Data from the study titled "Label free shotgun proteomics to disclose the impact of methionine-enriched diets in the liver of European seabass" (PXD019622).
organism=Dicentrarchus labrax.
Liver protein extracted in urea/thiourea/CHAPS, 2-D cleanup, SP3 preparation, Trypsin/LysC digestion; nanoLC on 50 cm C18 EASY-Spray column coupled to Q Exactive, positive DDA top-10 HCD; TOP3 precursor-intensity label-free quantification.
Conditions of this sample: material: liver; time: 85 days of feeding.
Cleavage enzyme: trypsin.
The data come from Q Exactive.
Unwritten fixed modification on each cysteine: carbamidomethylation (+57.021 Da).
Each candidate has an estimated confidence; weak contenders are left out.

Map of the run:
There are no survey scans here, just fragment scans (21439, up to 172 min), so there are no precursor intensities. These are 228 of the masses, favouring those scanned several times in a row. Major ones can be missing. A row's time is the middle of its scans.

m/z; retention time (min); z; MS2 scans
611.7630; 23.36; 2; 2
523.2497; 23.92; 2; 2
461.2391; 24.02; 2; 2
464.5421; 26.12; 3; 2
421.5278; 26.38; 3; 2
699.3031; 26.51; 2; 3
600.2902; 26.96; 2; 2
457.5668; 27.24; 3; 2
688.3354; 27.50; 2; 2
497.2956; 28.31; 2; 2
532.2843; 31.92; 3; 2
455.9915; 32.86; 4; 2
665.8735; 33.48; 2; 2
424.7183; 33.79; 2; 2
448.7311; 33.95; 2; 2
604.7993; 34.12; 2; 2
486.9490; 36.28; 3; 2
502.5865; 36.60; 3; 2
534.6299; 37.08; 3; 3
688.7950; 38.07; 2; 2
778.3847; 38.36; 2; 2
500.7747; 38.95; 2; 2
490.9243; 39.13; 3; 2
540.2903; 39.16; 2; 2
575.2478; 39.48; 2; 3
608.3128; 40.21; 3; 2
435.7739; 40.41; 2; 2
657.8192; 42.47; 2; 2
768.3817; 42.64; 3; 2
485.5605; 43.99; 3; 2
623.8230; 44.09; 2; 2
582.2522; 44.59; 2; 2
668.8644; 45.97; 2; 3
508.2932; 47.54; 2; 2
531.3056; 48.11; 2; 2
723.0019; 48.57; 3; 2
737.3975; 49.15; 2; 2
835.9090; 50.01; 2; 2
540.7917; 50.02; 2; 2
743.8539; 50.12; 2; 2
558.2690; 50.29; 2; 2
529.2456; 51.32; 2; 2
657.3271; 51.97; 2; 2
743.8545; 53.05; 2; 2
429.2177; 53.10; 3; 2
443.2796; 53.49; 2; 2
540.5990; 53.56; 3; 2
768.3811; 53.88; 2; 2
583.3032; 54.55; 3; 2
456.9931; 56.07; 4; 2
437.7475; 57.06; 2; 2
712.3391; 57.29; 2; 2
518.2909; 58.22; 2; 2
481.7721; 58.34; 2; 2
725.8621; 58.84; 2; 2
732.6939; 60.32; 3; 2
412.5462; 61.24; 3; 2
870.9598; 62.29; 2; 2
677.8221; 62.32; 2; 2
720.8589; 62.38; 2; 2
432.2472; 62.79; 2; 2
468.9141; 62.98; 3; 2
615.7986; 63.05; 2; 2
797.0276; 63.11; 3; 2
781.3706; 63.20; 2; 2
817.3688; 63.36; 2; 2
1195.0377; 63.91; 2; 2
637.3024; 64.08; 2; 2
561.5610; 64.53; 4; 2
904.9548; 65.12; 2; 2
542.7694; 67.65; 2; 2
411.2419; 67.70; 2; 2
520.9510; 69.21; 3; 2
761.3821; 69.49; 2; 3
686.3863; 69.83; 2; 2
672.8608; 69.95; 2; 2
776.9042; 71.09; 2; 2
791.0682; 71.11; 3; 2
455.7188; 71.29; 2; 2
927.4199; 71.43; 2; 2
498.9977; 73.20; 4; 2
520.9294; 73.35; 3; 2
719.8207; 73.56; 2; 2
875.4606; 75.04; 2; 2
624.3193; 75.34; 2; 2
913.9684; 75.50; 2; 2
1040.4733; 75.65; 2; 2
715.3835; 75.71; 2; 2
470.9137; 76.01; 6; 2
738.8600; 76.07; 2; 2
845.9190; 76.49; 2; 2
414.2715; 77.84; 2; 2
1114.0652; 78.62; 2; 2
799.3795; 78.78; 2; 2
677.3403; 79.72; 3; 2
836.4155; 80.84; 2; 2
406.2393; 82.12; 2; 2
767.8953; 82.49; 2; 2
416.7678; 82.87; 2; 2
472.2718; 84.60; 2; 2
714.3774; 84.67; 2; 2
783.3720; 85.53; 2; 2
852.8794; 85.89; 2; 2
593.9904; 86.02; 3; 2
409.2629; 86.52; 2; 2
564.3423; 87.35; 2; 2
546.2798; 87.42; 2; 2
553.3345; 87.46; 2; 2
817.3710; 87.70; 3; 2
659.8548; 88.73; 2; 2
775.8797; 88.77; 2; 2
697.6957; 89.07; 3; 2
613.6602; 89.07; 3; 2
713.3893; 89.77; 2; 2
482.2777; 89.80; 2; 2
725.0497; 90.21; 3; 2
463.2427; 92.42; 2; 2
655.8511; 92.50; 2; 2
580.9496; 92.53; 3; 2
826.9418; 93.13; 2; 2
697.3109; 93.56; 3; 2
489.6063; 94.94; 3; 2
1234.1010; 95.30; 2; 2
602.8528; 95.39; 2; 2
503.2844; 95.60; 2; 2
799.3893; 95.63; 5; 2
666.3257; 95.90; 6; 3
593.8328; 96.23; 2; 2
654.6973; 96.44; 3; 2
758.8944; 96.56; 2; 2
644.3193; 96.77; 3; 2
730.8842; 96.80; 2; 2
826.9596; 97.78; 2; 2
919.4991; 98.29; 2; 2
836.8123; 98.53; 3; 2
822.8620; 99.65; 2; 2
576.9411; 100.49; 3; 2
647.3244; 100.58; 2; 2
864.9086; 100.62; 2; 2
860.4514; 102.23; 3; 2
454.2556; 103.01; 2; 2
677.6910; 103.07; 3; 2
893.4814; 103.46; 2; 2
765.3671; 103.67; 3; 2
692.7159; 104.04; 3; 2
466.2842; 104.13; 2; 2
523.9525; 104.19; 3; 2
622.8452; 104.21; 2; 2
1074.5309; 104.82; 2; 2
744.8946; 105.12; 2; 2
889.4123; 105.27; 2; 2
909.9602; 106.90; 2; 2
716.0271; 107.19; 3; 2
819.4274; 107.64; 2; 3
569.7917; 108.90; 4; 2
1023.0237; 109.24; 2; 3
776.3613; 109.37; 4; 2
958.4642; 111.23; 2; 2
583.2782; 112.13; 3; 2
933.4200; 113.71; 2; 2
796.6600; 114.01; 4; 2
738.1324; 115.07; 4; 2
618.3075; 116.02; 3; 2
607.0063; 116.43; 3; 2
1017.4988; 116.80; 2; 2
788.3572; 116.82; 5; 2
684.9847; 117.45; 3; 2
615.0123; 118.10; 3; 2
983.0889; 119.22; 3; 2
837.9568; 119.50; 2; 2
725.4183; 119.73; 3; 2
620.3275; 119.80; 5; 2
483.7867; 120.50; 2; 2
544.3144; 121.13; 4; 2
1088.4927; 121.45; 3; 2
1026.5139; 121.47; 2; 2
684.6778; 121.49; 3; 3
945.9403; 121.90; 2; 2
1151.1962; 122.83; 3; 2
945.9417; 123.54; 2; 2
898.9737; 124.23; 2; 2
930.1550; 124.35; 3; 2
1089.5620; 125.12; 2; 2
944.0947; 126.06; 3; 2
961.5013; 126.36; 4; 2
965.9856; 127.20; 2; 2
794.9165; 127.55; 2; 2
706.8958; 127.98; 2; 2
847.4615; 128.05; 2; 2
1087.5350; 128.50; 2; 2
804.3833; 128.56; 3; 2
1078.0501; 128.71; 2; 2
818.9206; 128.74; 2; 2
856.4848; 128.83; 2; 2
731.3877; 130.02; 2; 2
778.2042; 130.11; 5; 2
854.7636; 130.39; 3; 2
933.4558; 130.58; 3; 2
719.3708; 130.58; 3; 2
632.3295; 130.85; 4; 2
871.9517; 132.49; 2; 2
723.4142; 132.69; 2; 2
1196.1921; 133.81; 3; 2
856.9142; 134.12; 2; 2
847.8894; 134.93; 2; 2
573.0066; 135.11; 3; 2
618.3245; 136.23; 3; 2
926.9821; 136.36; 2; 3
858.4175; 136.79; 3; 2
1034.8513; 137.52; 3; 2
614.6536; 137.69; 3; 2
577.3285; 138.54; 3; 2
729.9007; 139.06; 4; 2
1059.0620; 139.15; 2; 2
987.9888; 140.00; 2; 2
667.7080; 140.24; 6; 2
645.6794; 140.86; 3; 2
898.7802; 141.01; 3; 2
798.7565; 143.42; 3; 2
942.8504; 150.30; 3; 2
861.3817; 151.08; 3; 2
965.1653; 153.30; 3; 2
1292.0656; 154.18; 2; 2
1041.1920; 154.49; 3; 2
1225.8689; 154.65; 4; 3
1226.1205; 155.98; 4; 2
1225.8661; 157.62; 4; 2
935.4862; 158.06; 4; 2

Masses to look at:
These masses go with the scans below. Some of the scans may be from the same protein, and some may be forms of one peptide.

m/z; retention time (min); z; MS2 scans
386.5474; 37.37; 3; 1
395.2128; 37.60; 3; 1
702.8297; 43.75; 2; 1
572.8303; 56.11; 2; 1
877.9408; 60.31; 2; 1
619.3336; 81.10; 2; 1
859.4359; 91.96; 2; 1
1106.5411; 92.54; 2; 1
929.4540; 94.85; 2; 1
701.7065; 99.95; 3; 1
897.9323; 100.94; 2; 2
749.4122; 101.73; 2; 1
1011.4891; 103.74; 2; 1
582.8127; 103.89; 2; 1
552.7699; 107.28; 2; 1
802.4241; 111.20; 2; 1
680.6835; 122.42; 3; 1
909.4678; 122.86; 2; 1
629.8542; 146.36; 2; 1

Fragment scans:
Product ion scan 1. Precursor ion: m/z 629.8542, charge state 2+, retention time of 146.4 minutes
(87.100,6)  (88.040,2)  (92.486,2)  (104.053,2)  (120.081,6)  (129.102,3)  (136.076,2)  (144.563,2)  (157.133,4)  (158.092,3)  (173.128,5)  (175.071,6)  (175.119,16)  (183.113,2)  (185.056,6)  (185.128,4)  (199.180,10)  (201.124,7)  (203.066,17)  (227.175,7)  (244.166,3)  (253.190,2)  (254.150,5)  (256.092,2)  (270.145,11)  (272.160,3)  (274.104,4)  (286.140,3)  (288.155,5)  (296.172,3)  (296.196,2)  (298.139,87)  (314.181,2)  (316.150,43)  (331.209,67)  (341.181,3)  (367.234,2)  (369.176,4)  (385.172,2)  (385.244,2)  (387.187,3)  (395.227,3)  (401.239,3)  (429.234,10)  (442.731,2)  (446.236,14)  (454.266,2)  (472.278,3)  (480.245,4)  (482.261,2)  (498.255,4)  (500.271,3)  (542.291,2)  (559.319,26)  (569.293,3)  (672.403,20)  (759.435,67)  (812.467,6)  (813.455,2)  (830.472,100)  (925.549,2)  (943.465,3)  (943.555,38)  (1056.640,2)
Proposed sequence: DSLLASLLDGVR (confidence 99%)
From: J domain-containing protein (LOC127369371, A0A8P4K5E8)
Interpreted peaks: 175.119 is y(1), 331.209 is y(3), 446.236 is y(4), 559.319 is y(5), 672.403 is y(6), 759.435 is y(7), 830.472 is y(8), 943.555 is y(9), 472.278 is y(9)^2, 1056.640 is y(10), 203.066 is b(2), 316.150 is b(3), 429.234 is b(4), 500.271 is b(5), 158.092 is y(1)-NH3, 314.181 is y(3)-NH3, 542.291 is y(5)-NH3, 812.467 is y(8)-H2O, 925.549 is y(9)-H2O, 185.056 is b(2)-H2O, 298.139 is b(3)-H2O, 482.261 is b(5)-H2O, 569.293 is b(6)-H2O, 88.040 is a(1), 175.071 is a(2), 288.155 is a(3), 401.239 is a(4), 157.133 is internal LA-CO, 173.128 is internal SL-CO, 183.113 is internal SL-H2O, 185.128 is internal LA, 199.180 is internal LL-CO, 201.124 is internal SL, 227.175 is internal LL, 254.150 is internal LAS-H2O, 272.160 is internal LAS, 286.140 is internal LDG, 385.244 is internal SLLA

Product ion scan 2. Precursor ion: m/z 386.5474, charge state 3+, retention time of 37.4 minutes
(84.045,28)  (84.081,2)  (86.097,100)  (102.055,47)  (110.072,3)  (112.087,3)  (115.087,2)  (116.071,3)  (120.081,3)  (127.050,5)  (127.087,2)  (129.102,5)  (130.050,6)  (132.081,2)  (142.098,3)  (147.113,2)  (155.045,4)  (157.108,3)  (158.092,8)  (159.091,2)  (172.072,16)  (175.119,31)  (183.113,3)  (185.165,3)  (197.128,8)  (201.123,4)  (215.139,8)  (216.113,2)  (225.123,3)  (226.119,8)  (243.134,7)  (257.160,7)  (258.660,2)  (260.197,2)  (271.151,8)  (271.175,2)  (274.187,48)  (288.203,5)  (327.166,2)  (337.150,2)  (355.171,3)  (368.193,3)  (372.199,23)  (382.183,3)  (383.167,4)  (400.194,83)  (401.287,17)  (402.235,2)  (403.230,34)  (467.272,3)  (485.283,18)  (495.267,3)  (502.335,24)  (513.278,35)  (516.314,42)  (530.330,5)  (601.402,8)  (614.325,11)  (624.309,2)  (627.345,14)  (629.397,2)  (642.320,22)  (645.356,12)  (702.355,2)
Proposed sequence: RGGELELEVR (confidence 99%)
From: Phenazine biosynthesis like protein domain containing (LOC127351116, A0A8P4KPN2)
Interpreted peaks: 175.119 is y(1), 274.187 is y(2), 403.230 is y(3), 516.314 is y(4), 258.660 is y(4)^2, 645.356 is y(5), 271.151 is b(3), 400.194 is b(4), 513.278 is b(5), 642.320 is b(6), 157.108 is y(1)-H2O, 158.092 is y(1)-NH3, 257.160 is y(2)-NH3, 627.345 is y(5)-H2O, 382.183 is b(4)-H2O, 383.167 is b(4)-NH3, 495.267 is b(5)-H2O, 624.309 is b(6)-H2O, 372.199 is a(4), 485.283 is a(5), 614.325 is a(6), 215.139 is internal EL-CO, 225.123 is internal EL-H2O, 243.134 is internal EL, 84.045 is imm. E-H2O, 86.097 is imm. L/I, 102.055 is imm. E, 112.087 is imm. R-NH3

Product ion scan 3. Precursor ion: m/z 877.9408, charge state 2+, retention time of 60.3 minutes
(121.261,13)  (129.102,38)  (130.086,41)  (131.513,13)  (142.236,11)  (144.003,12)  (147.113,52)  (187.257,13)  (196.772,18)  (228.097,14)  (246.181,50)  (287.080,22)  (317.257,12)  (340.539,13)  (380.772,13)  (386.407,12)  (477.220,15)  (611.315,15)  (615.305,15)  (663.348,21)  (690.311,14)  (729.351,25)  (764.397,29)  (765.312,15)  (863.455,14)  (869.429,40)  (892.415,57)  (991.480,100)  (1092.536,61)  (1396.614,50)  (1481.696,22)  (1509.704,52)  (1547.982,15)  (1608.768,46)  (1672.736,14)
Proposed sequence: RESELNYVTCGSLVK (confidence 99%)
From: MIR domain-containing protein (sdf2l1, A0A8C4IP12)
Interpreted peaks: 147.113 is y(1), 246.181 is y(2), 663.348 is y(6), 764.397 is y(7), 615.305 is b(5), 729.351 is b(6), 892.415 is b(7), 991.480 is b(8), 1092.536 is b(9), 1396.614 is b(12), 1509.704 is b(13), 1608.768 is b(14), 129.102 is y(1)-H2O, 130.086 is y(1)-NH3, 1481.696 is a(13), 869.429 is precursor-NH3^2

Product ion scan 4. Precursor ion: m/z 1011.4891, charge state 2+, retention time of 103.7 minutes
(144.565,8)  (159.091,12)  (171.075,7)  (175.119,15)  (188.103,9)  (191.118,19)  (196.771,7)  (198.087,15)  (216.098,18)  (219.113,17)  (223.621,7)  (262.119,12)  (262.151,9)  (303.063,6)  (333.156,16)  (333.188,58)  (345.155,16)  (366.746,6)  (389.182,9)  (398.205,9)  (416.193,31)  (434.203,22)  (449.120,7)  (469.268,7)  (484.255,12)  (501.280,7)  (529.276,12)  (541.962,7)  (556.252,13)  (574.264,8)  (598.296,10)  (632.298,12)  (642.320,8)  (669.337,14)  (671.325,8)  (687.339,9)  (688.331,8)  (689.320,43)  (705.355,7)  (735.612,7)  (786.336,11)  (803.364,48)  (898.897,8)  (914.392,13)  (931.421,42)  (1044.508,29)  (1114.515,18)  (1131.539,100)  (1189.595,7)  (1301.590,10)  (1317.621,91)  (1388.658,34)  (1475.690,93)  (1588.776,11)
Proposed sequence: AFNTLSAWSLQNGPSDASR (confidence 99%)
From: STEAP family member 4 (LOC127366687, A0A8C4EMN5)
Interpreted peaks: 175.119 is y(1), 262.151 is y(2), 333.188 is y(3), 632.298 is y(6), 689.320 is y(7), 803.364 is y(8), 931.421 is y(9), 1044.508 is y(10), 1131.539 is y(11), 1317.621 is y(12), 1388.658 is y(13), 1475.690 is y(14), 1588.776 is y(15), 219.113 is b(2), 333.156 is b(3), 434.203 is b(4), 705.355 is b(7), 786.336 is y(8)-NH3, 914.392 is y(9)-NH3, 1114.515 is y(11)-NH3, 416.193 is b(4)-H2O, 529.276 is b(5)-H2O, 687.339 is b(7)-H2O, 688.331 is b(7)-NH3, 191.118 is a(2), 188.103 is internal NT-CO, 198.087 is internal NT-H2O, 216.098 is internal NT, 262.119 is internal FN, 345.155 is internal SAW, 159.091 is imm. W

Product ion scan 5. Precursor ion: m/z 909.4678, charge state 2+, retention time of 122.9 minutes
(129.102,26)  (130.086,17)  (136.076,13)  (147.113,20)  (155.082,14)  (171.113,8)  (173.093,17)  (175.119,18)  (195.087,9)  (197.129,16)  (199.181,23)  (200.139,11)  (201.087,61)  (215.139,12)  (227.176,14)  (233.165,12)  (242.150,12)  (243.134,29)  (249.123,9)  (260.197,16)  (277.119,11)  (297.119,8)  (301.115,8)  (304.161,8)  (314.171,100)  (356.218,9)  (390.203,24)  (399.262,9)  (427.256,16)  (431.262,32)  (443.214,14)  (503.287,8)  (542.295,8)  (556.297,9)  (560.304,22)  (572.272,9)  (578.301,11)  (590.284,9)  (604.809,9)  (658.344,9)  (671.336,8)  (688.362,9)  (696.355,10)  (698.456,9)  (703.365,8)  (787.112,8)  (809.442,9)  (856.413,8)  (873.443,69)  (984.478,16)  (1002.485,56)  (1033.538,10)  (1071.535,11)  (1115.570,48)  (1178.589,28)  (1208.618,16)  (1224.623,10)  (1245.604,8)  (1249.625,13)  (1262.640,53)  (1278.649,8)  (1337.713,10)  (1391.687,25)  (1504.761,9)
Proposed sequence: AELLEFLEGQQEGNIK (confidence 99%)
From: J domain-containing protein (LOC127369371, A0A8P4K5E8)
Interpreted peaks: 147.113 is y(1), 260.197 is y(2), 431.262 is y(4), 560.304 is y(5), 688.362 is y(6), 873.443 is y(8), 1002.485 is y(9), 1115.570 is y(10), 1262.640 is y(11), 1391.687 is y(12), 1504.761 is y(13), 201.087 is b(2), 314.171 is b(3), 427.256 is b(4), 556.297 is b(5), 703.365 is b(6), 129.102 is y(1)-H2O, 130.086 is y(1)-NH3, 542.295 is y(5)-H2O, 671.336 is y(6)-NH3, 856.413 is y(8)-NH3, 984.478 is y(9)-H2O, 1245.604 is y(11)-NH3, 173.093 is a(2), 399.262 is a(4), 199.181 is internal LL-CO, 215.139 is internal EL-CO, 227.176 is internal LL, 243.134 is internal EL, 249.123 is internal EF-CO, 277.119 is internal EF, 301.115 is internal EGN, 356.218 is internal ELL, 390.203 is internal LEF, 503.287 is internal LLEF

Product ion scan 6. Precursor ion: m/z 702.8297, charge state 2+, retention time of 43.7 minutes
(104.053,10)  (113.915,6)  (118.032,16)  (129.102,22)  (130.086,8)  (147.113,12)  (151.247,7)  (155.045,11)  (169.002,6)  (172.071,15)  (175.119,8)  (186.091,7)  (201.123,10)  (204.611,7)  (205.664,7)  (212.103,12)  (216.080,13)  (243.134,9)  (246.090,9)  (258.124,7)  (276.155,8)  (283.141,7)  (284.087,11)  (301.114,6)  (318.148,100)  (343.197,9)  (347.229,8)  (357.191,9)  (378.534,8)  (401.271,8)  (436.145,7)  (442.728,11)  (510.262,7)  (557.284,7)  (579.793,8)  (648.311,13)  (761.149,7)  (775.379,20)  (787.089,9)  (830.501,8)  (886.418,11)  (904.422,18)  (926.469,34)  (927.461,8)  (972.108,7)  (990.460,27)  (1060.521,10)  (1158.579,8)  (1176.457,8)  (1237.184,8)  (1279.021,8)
Proposed sequence: none found

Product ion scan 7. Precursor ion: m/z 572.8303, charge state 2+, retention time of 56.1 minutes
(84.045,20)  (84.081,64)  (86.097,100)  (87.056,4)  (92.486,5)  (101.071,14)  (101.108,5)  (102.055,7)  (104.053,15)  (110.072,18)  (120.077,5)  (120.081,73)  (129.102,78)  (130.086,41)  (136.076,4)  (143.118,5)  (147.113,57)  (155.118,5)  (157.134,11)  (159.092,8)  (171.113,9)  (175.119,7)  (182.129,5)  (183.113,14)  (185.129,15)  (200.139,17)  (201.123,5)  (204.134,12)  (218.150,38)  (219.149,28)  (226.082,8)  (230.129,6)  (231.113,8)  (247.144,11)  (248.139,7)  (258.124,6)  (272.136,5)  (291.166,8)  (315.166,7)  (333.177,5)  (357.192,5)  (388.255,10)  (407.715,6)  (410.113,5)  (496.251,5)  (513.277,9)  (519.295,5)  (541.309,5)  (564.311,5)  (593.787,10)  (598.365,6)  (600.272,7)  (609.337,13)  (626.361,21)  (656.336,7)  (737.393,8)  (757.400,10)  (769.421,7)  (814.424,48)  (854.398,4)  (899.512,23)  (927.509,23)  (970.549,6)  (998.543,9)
Proposed sequence: RDQLLMGLAK (confidence 99%)
From: Crystallin, lambda 1 (cryl1, A0A8C4EZ84)
Interpreted peaks: 147.113 is y(1), 218.150 is y(2), 388.255 is y(4), 519.295 is y(5), 272.136 is b(2), 513.277 is b(4), 626.361 is b(5), 757.400 is b(6), 814.424 is b(7), 407.715 is b(7)^2, 927.509 is b(8), 998.543 is b(9), 129.102 is y(1)-H2O, 130.086 is y(1)-NH3, 200.139 is y(2)-H2O, 201.123 is y(2)-NH3, 496.251 is b(4)-NH3, 609.337 is b(5)-NH3, 598.365 is a(5), 899.512 is a(8), 970.549 is a(9), 564.311 is precursor-NH3^2, 143.118 is internal GL-CO, 157.134 is internal LA-CO, 171.113 is internal GL, 185.129 is internal LA, 84.045 is imm. Q-NH3, 84.081 is imm. K-NH3, 86.097 is imm. L/I, 101.071 is imm. Q, 101.108 is imm. K, 104.053 is imm. M
Likely also present: QFVLDLHSGK (2+, m/z 572.31): 204.134 is y(2), 291.166 is y(3), 541.309 is y(5), 656.336 is y(6), 769.421 is y(7)

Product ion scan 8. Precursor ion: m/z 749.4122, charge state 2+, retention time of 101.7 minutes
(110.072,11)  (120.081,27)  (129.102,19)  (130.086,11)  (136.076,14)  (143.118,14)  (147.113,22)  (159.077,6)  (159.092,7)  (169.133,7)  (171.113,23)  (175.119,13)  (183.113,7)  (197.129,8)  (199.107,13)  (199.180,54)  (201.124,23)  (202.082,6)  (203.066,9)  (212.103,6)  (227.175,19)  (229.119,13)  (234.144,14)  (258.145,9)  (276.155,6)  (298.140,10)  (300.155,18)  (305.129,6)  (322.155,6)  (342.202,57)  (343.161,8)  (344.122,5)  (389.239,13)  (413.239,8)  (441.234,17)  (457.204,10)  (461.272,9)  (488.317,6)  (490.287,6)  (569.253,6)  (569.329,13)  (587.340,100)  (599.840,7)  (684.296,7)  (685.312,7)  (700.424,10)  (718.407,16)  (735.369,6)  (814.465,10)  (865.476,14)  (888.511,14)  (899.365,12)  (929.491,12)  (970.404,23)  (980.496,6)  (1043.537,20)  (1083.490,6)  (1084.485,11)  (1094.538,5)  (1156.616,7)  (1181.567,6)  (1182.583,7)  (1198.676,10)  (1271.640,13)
Proposed sequence: ILDINDNIPTLEK (confidence 99%)
From: Desmoglein 2 (LOC127373473, A0A8C4NTE9)
Interpreted peaks: 147.113 is y(1), 276.155 is y(2), 389.239 is y(3), 490.287 is y(4), 587.340 is y(5), 700.424 is y(6), 814.465 is y(7), 929.491 is y(8), 1043.537 is y(9), 1156.616 is y(10), 1271.640 is y(11), 227.175 is b(2), 342.202 is b(3), 569.329 is b(5), 129.102 is y(1)-H2O, 130.086 is y(1)-NH3, 258.145 is y(2)-H2O, 199.180 is a(2), 171.113 is internal PT-CO, 199.107 is internal PT, 201.124 is internal LD-CO, 229.119 is internal LD, 343.161 is internal DIN, 344.122 is internal NDN, 441.234 is internal PTLE, 457.204 is internal INDN

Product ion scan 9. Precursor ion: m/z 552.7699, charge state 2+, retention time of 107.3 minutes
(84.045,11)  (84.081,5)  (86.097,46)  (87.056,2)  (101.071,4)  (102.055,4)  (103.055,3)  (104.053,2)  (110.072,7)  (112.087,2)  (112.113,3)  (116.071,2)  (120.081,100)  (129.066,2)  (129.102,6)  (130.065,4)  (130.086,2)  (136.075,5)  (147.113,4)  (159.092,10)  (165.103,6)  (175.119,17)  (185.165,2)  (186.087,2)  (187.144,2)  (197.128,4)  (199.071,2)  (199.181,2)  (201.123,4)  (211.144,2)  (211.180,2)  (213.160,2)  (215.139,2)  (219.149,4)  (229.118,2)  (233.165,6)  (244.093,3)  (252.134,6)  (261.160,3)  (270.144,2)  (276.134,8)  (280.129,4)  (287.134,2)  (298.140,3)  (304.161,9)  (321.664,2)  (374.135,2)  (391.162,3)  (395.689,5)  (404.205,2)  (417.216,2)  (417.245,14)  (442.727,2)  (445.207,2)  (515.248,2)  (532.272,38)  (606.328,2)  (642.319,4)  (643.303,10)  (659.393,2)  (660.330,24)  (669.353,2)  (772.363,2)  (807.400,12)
Proposed sequence: [-17.0265]-QSVFQDIER (confidence 99%)
From: Crystallin, lambda 1 (cryl1, A0A8C4EZ84)
Interpreted peaks: 175.119 is y(1), 304.161 is y(2), 417.245 is y(3), 532.272 is y(4), 660.330 is y(5), 807.400 is y(6), 404.205 is y(6)^2, 199.071 is b(2), 298.140 is b(3), 445.207 is b(4), 287.134 is y(2)-NH3, 515.248 is y(4)-NH3, 642.319 is y(5)-H2O, 643.303 is y(5)-NH3, 321.664 is y(5)-H2O^2, 395.689 is y(6)-NH3^2, 280.129 is b(3)-H2O, 84.045 is a(1), 270.144 is a(3), 417.216 is a(4), 201.123 is internal DI-CO, 229.118 is internal DI, 244.093 is internal QD, 276.134 is internal FQ, 391.162 is internal FQD, 86.097 is imm. L/I, 101.071 is imm. Q, 102.055 is imm. E, 112.087 is imm. R-NH3, 120.081 is imm. F

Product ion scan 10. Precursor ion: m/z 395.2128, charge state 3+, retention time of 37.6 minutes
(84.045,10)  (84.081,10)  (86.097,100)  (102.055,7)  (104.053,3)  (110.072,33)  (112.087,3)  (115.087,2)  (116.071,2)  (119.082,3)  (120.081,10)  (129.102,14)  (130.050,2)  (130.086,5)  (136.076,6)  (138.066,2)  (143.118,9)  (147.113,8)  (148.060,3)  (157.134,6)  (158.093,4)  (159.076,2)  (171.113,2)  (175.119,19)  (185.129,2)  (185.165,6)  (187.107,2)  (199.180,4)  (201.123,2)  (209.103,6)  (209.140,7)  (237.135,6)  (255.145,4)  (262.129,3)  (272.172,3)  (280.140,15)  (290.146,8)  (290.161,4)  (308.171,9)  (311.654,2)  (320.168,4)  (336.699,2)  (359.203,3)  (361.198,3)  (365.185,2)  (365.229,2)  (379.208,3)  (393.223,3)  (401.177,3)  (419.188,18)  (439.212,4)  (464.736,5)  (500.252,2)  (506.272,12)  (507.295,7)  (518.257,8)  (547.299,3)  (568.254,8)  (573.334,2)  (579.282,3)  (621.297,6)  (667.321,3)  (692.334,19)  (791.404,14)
Proposed sequence: IAAHVADFSPR (confidence 99%)
From: J domain-containing protein (LOC127369371, A0A8P4K5E8)
Interpreted peaks: 175.119 is y(1), 272.172 is y(2), 359.203 is y(3), 506.272 is y(4), 621.297 is y(5), 692.334 is y(6), 791.404 is y(7), 464.736 is y(8)^2, 500.252 is y(9)^2, 185.129 is b(2), 393.223 is b(4), 158.093 is y(1)-NH3, 255.145 is y(2)-NH3, 157.134 is a(2), 365.229 is a(4), 143.118 is internal VA-CO, 171.113 is internal VA, 209.103 is internal AH, 209.140 is internal HV-CO, 237.135 is internal HV, 280.140 is internal AAH, 308.171 is internal AHV, 379.208 is internal AAHV, 86.097 is imm. L/I, 110.072 is imm. H, 112.087 is imm. R-NH3, 120.081 is imm. F

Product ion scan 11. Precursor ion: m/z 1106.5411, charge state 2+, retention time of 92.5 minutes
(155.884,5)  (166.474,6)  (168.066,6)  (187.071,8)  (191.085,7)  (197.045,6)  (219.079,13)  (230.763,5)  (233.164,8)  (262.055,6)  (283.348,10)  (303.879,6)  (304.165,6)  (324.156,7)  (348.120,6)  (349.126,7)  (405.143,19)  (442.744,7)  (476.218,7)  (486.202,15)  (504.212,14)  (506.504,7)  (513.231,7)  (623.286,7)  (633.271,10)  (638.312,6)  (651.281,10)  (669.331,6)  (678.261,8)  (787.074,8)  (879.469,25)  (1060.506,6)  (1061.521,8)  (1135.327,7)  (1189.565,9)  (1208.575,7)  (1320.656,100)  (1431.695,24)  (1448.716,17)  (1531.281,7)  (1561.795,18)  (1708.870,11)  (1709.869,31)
Proposed sequence: SMEGVFIQPSQEPLRHDEL (confidence 99%)
From: MIR domain-containing protein (sdf2l1, A0A8C4IP12)
Interpreted peaks: 513.231 is y(4), 669.331 is y(5), 879.469 is y(7), 1320.656 is y(11), 1448.716 is y(12), 1561.795 is y(13), 1708.870 is y(14), 219.079 is b(2), 348.120 is b(3), 405.143 is b(4), 504.212 is b(5), 651.281 is b(6), 1431.695 is y(12)-NH3, 486.202 is b(5)-H2O, 633.271 is b(6)-H2O, 191.085 is a(2), 476.218 is a(5), 623.286 is a(6), 187.071 is internal EG, 304.165 is internal GVF

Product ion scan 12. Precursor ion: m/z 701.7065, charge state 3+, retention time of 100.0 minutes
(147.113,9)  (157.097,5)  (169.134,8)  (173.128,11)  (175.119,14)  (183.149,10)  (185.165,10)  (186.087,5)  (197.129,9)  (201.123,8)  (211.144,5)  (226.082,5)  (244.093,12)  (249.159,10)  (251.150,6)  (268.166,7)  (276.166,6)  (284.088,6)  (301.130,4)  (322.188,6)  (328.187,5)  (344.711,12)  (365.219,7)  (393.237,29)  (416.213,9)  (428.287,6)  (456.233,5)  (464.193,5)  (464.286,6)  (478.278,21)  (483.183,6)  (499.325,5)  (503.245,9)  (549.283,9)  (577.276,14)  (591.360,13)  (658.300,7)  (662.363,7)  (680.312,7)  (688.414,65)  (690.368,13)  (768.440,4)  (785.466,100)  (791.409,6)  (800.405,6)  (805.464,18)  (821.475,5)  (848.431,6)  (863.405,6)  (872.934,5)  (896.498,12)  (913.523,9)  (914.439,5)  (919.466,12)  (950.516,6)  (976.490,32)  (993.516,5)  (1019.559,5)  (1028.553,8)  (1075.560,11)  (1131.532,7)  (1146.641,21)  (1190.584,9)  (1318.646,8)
Proposed sequence: IYYHLTGAGVDQPPIGVFR (confidence 99%)
From: Desmoglein 2 (LOC127373473, A0A8C4NTE9)
Interpreted peaks: 175.119 is y(1), 322.188 is y(2), 478.278 is y(4), 591.360 is y(5), 688.414 is y(6), 344.711 is y(6)^2, 785.466 is y(7), 393.237 is y(7)^2, 913.523 is y(8), 1028.553 is y(9), 577.276 is b(4), 791.409 is b(6), 848.431 is b(7), 919.466 is b(8), 976.490 is b(9), 1075.560 is b(10), 1190.584 is b(11), 1318.646 is b(12), 768.440 is y(7)-NH3, 896.498 is y(8)-NH3, 249.159 is a(2), 549.283 is a(4), 157.097 is internal GV, 183.149 is internal PI-CO, 186.087 is internal GAG, 211.144 is internal PI, 244.093 is internal DQ, 251.150 is internal HL, 268.166 is internal PIG, 301.130 is internal YH, 365.219 is internal PPIG, 464.193 is internal YYH, 464.286 is internal PPIGV

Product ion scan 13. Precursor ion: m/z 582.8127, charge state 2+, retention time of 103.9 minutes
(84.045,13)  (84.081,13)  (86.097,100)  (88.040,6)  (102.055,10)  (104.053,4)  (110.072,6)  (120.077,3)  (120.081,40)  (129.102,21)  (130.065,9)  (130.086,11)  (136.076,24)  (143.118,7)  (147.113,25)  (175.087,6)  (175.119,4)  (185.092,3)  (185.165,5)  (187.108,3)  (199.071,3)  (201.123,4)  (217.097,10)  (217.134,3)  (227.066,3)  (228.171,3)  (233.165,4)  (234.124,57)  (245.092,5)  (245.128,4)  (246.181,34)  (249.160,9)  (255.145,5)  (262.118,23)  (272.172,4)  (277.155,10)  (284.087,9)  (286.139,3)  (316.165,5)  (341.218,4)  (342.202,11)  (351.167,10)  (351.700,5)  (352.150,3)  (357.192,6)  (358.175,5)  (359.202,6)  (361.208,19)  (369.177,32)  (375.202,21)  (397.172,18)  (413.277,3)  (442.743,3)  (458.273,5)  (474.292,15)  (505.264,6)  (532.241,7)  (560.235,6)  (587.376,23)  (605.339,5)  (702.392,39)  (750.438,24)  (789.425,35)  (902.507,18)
Proposed sequence: no confident match

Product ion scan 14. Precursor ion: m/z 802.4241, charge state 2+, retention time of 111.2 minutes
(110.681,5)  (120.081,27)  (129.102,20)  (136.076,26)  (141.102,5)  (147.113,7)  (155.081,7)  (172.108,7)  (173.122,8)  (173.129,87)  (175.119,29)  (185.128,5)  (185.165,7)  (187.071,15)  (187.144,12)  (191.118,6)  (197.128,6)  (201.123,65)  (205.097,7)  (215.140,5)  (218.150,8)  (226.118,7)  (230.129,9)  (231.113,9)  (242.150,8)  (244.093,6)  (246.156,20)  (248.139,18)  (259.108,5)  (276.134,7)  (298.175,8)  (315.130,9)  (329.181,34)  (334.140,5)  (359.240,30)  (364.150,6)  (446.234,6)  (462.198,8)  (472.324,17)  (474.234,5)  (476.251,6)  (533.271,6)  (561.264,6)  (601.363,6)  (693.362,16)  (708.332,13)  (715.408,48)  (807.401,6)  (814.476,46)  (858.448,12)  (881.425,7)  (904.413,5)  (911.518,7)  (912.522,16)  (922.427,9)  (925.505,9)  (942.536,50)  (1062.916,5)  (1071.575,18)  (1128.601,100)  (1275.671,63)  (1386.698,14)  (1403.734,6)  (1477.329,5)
Proposed sequence: SLQFGEQVNEILAR (confidence 99%)
From: J domain-containing protein (LOC127369371, A0A8P4K5E8)
Interpreted peaks: 175.119 is y(1), 246.156 is y(2), 359.240 is y(3), 472.324 is y(4), 601.363 is y(5), 715.408 is y(6), 814.476 is y(7), 942.536 is y(8), 1071.575 is y(9), 1128.601 is y(10), 1275.671 is y(11), 1403.734 is y(12), 201.123 is b(2), 329.181 is b(3), 476.251 is b(4), 533.271 is b(5), 925.505 is y(8)-NH3, 1386.698 is y(12)-NH3, 693.362 is y(12)-H2O^2, 173.129 is a(2), 185.128 is internal LA, 187.071 is internal GE, 205.097 is internal FG, 242.150 is internal LQ, 244.093 is internal NE, 248.139 is internal QF-CO, 276.134 is internal QF, 315.130 is internal GEQ, 334.140 is internal FGE, 462.198 is internal QFGE, 120.081 is imm. F

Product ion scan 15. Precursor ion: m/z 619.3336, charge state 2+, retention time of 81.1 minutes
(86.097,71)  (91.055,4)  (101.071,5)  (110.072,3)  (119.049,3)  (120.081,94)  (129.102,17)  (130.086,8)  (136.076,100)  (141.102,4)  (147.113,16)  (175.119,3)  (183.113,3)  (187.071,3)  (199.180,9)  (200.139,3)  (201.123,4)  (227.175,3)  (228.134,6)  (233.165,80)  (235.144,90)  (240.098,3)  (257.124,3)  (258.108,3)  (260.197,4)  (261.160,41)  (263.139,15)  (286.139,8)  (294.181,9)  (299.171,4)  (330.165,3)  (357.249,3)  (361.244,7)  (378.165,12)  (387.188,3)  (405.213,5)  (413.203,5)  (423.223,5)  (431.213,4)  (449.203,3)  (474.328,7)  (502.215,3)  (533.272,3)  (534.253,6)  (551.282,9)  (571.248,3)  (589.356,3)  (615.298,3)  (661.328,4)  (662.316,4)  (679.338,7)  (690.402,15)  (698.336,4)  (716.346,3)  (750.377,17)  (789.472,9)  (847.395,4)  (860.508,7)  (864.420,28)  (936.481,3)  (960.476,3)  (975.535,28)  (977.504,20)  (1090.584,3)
Proposed sequence: YVDAVTDLTIK (confidence 90%)
From: 26S proteasome non-ATPase regulatory subunit 12 (psmd12, A0A8C4HCX3)
Interpreted peaks: 147.113 is y(1), 260.197 is y(2), 361.244 is y(3), 474.328 is y(4), 589.356 is y(5), 690.402 is y(6), 789.472 is y(7), 860.508 is y(8), 975.535 is y(9), 263.139 is b(2), 378.165 is b(3), 449.203 is b(4), 129.102 is y(1)-H2O, 130.086 is y(1)-NH3, 235.144 is a(2), 183.113 is internal VT-H2O, 187.071 is internal DA, 201.123 is internal VT, 286.139 is internal VDA, 330.165 is internal TDL, 387.188 is internal DAVT, 431.213 is internal TDLT, 86.097 is imm. L/I, 136.076 is imm. Y
Likely also present: FLLNAQQEFK (2+, m/z 619.33): 261.160 is b(2), 294.181 is y(2), 423.223 is y(3), 551.282 is y(4), 679.338 is y(5), 750.377 is y(6), 864.420 is y(7), 977.504 is y(8), 1090.584 is y(9)

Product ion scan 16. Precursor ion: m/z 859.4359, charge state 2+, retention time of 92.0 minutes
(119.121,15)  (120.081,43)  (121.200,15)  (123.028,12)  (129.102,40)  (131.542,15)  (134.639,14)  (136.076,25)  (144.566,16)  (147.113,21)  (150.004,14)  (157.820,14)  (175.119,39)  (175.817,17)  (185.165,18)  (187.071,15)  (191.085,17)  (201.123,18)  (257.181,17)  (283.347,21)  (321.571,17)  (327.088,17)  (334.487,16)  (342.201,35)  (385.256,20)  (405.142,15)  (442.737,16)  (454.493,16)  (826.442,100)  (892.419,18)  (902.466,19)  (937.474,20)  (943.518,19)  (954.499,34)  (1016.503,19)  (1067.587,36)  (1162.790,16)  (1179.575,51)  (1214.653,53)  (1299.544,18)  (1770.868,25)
Compared with scan 11, the neutral mass is about 494.21 Da lighter. Recurring here: that scan's b(4). Moved by the same mass: scan 11's y(5) to 175.119 (y(1) here), y(7) to 385.256 (y(3) here), y(11) to 826.442 (y(7) here), y(12) to 954.499 (y(8) here), y(13) to 1067.587 (y(9) here).
Proposed sequence: SMEGVFIQPSQEPLR (confidence 99%)
From: MIR domain-containing protein (sdf2l1, A0A8C4IP12)
Interpreted peaks: 175.119 is y(1), 385.256 is y(3), 826.442 is y(7), 954.499 is y(8), 1067.587 is y(9), 1214.653 is y(10), 405.142 is b(4), 892.419 is b(8), 937.474 is y(8)-NH3, 191.085 is a(2), 187.071 is internal EG, 120.081 is imm. F

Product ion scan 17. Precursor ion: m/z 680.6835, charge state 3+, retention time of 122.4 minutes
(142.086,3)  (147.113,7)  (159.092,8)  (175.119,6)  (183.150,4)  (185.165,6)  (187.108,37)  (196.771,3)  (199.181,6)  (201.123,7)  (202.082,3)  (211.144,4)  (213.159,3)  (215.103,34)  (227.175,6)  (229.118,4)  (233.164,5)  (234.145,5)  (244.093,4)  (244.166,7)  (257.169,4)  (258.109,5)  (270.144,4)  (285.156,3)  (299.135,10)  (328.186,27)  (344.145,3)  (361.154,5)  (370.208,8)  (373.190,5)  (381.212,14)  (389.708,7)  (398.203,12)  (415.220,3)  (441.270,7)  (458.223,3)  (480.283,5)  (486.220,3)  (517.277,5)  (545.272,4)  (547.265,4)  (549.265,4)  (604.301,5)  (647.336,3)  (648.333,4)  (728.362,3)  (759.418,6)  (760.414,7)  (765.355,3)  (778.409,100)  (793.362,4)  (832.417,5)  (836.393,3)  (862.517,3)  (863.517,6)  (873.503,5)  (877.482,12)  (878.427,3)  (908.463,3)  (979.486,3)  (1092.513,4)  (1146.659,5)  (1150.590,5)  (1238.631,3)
Proposed sequence: DVILSSSTSCLVPSNVFSK (confidence 99%)
From: Crystallin, lambda 1 (cryl1, A0A8C4EZ84)
Interpreted peaks: 147.113 is y(1), 234.145 is y(2), 381.212 is y(3), 480.283 is y(4), 778.409 is y(7), 389.708 is y(7)^2, 877.482 is y(8), 1150.590 is y(10), 215.103 is b(2), 328.186 is b(3), 441.270 is b(4), 187.108 is a(2), 185.165 is internal VI-CO, 199.181 is internal IL-CO, 201.123 is internal LS, 202.082 is internal SN, 213.159 is internal VI, 227.175 is internal IL, 299.135 is internal PSN, 361.154 is internal SCL, 373.190 is internal CLV, 398.203 is internal VPSN, 545.272 is internal PSNVF

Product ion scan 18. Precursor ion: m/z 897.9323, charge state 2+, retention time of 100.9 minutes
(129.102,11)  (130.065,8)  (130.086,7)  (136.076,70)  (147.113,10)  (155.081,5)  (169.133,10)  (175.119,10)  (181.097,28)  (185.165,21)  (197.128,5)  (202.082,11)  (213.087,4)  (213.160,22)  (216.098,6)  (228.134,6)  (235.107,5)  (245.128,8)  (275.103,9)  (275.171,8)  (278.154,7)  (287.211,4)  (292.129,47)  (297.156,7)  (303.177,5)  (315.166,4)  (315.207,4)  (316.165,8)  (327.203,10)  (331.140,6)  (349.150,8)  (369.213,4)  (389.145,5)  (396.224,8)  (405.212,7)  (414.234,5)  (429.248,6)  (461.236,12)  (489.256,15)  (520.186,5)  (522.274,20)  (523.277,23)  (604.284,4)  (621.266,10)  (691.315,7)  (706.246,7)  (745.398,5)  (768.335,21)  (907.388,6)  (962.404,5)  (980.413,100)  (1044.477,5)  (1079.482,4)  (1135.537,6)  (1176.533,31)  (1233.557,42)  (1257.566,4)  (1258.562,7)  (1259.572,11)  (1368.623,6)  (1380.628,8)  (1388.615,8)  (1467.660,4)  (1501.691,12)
Proposed sequence: VLNSFGPVPDFCGEGAK as its M+1 isotope (confidence 99%)
From: Crystallin, lambda 1 (cryl1, A0A8C4EZ84)
Interpreted peaks: 147.113 is y(1), 275.171 is y(3), 461.236 is y(5), 621.266 is y(6), 768.335 is y(7), 980.413 is y(9), 1079.482 is y(10), 1176.533 is y(11), 1233.557 is y(12), 1380.628 is y(13), 1467.660 is y(14), 213.160 is b(2), 327.203 is b(3), 414.234 is b(4), 129.102 is y(1)-H2O, 130.086 is y(1)-NH3, 962.404 is y(9)-H2O, 396.224 is b(4)-H2O, 185.165 is a(2), 155.081 is internal GP, 169.133 is internal PV-CO, 197.128 is internal PV, 202.082 is internal NS, 213.087 is internal PD, 228.134 is internal LN, 235.107 is internal SF, 292.129 is internal SFG, 297.156 is internal LNS-H2O, 315.166 is internal LNS, 331.140 is internal NSF-H2O, 349.150 is internal NSF, 520.186 is internal PDFC, 706.246 is internal PDFCGE

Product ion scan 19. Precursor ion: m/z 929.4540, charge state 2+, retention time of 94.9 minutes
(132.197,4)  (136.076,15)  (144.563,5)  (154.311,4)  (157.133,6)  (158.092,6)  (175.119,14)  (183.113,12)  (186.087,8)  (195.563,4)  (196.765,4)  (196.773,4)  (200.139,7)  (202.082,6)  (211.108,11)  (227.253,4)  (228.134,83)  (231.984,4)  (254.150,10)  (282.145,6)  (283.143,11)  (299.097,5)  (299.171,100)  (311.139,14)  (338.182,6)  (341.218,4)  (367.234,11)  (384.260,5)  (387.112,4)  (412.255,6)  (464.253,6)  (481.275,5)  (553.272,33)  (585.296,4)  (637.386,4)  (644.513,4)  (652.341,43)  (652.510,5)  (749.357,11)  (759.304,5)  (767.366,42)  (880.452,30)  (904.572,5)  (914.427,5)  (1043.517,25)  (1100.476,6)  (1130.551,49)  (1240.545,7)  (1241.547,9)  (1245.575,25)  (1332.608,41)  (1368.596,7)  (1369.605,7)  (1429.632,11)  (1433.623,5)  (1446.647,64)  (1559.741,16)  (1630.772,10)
Proposed sequence: LNALNSDSYIDVSQYR (confidence 99%)
From: Nuclear cap-binding protein subunit 2 (ncbp2, A0A8P4JYQ5)
Interpreted peaks: 175.119 is y(1), 338.182 is y(2), 553.272 is y(4), 652.341 is y(5), 767.366 is y(6), 880.452 is y(7), 1043.517 is y(8), 1130.551 is y(9), 1245.575 is y(10), 1332.608 is y(11), 1446.647 is y(12), 1559.741 is y(13), 1630.772 is y(14), 228.134 is b(2), 299.171 is b(3), 412.255 is b(4), 158.092 is y(1)-NH3, 749.357 is y(6)-H2O, 1429.632 is y(12)-NH3, 211.108 is b(2)-NH3, 282.145 is b(3)-NH3, 200.139 is a(2), 384.260 is a(4), 186.087 is internal NA, 202.082 is internal NS, 136.076 is imm. Y

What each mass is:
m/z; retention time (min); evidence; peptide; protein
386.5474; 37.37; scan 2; RGGELELEVR; Phenazine biosynthesis like protein domain containing (A0A8P4KPN2)
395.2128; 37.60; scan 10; IAAHVADFSPR; J domain-containing protein (A0A8P4K5E8)
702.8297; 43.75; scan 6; unknown; -
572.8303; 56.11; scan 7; RDQLLMGLAK; cryl1
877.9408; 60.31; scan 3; RESELNYVTCGSLVK; sdf2l1
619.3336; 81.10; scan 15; YVDAVTDLTIK; psmd12
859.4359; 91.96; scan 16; SMEGVFIQPSQEPLR; sdf2l1
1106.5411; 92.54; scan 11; SMEGVFIQPSQEPLRHDEL; sdf2l1
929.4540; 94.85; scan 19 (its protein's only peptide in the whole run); LNALNSDSYIDVSQYR; ncbp2 (rests on one peptide)
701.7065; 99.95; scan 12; IYYHLTGAGVDQPPIGVFR; Desmoglein 2 (A0A8C4NTE9)
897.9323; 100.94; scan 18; VLNSFGPVPDFCGEGAK as its M+1 isotope; cryl1
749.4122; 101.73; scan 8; ILDINDNIPTLEK; Desmoglein 2 (A0A8C4NTE9)
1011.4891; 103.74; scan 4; AFNTLSAWSLQNGPSDASR; STEAP family member 4 (A0A8C4EMN5)
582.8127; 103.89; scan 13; unknown; -
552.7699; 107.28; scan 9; [-17.0265]-QSVFQDIER; cryl1
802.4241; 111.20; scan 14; SLQFGEQVNEILAR; J domain-containing protein (A0A8P4K5E8)
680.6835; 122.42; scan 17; DVILSSSTSCLVPSNVFSK; cryl1
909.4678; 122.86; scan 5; AELLEFLEGQQEGNIK; J domain-containing protein (A0A8P4K5E8)
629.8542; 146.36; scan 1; DSLLASLLDGVR; J domain-containing protein (A0A8P4K5E8)

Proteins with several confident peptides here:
- Scans 1, 5, 10 and 14: 4 peptides of J domain-containing protein (LOC127369371, A0A8P4K5E8). These scans cover residues 312-323, 1231-1241, 1682-1697 and 2201-2214 of its 2272 residues.
- Scans 3, 11 and 16: 3 peptides of MIR domain-containing protein (sdf2l1, A0A8C4IP12). These scans cover residues 26-40 and 199-217 of its 217 residues.
- Scans 7, 9, 17 and 18: 4 peptides of Crystallin, lambda 1 (cryl1, A0A8C4EZ84). These scans cover residues 103-111, 116-134, 263-279 and 303-312 of its 317 residues.
- Scans 8 and 12: 2 peptides of Desmoglein 2 (LOC127373473, A0A8C4NTE9). These scans cover residues 68-86 and 242-254 of its 1104 residues.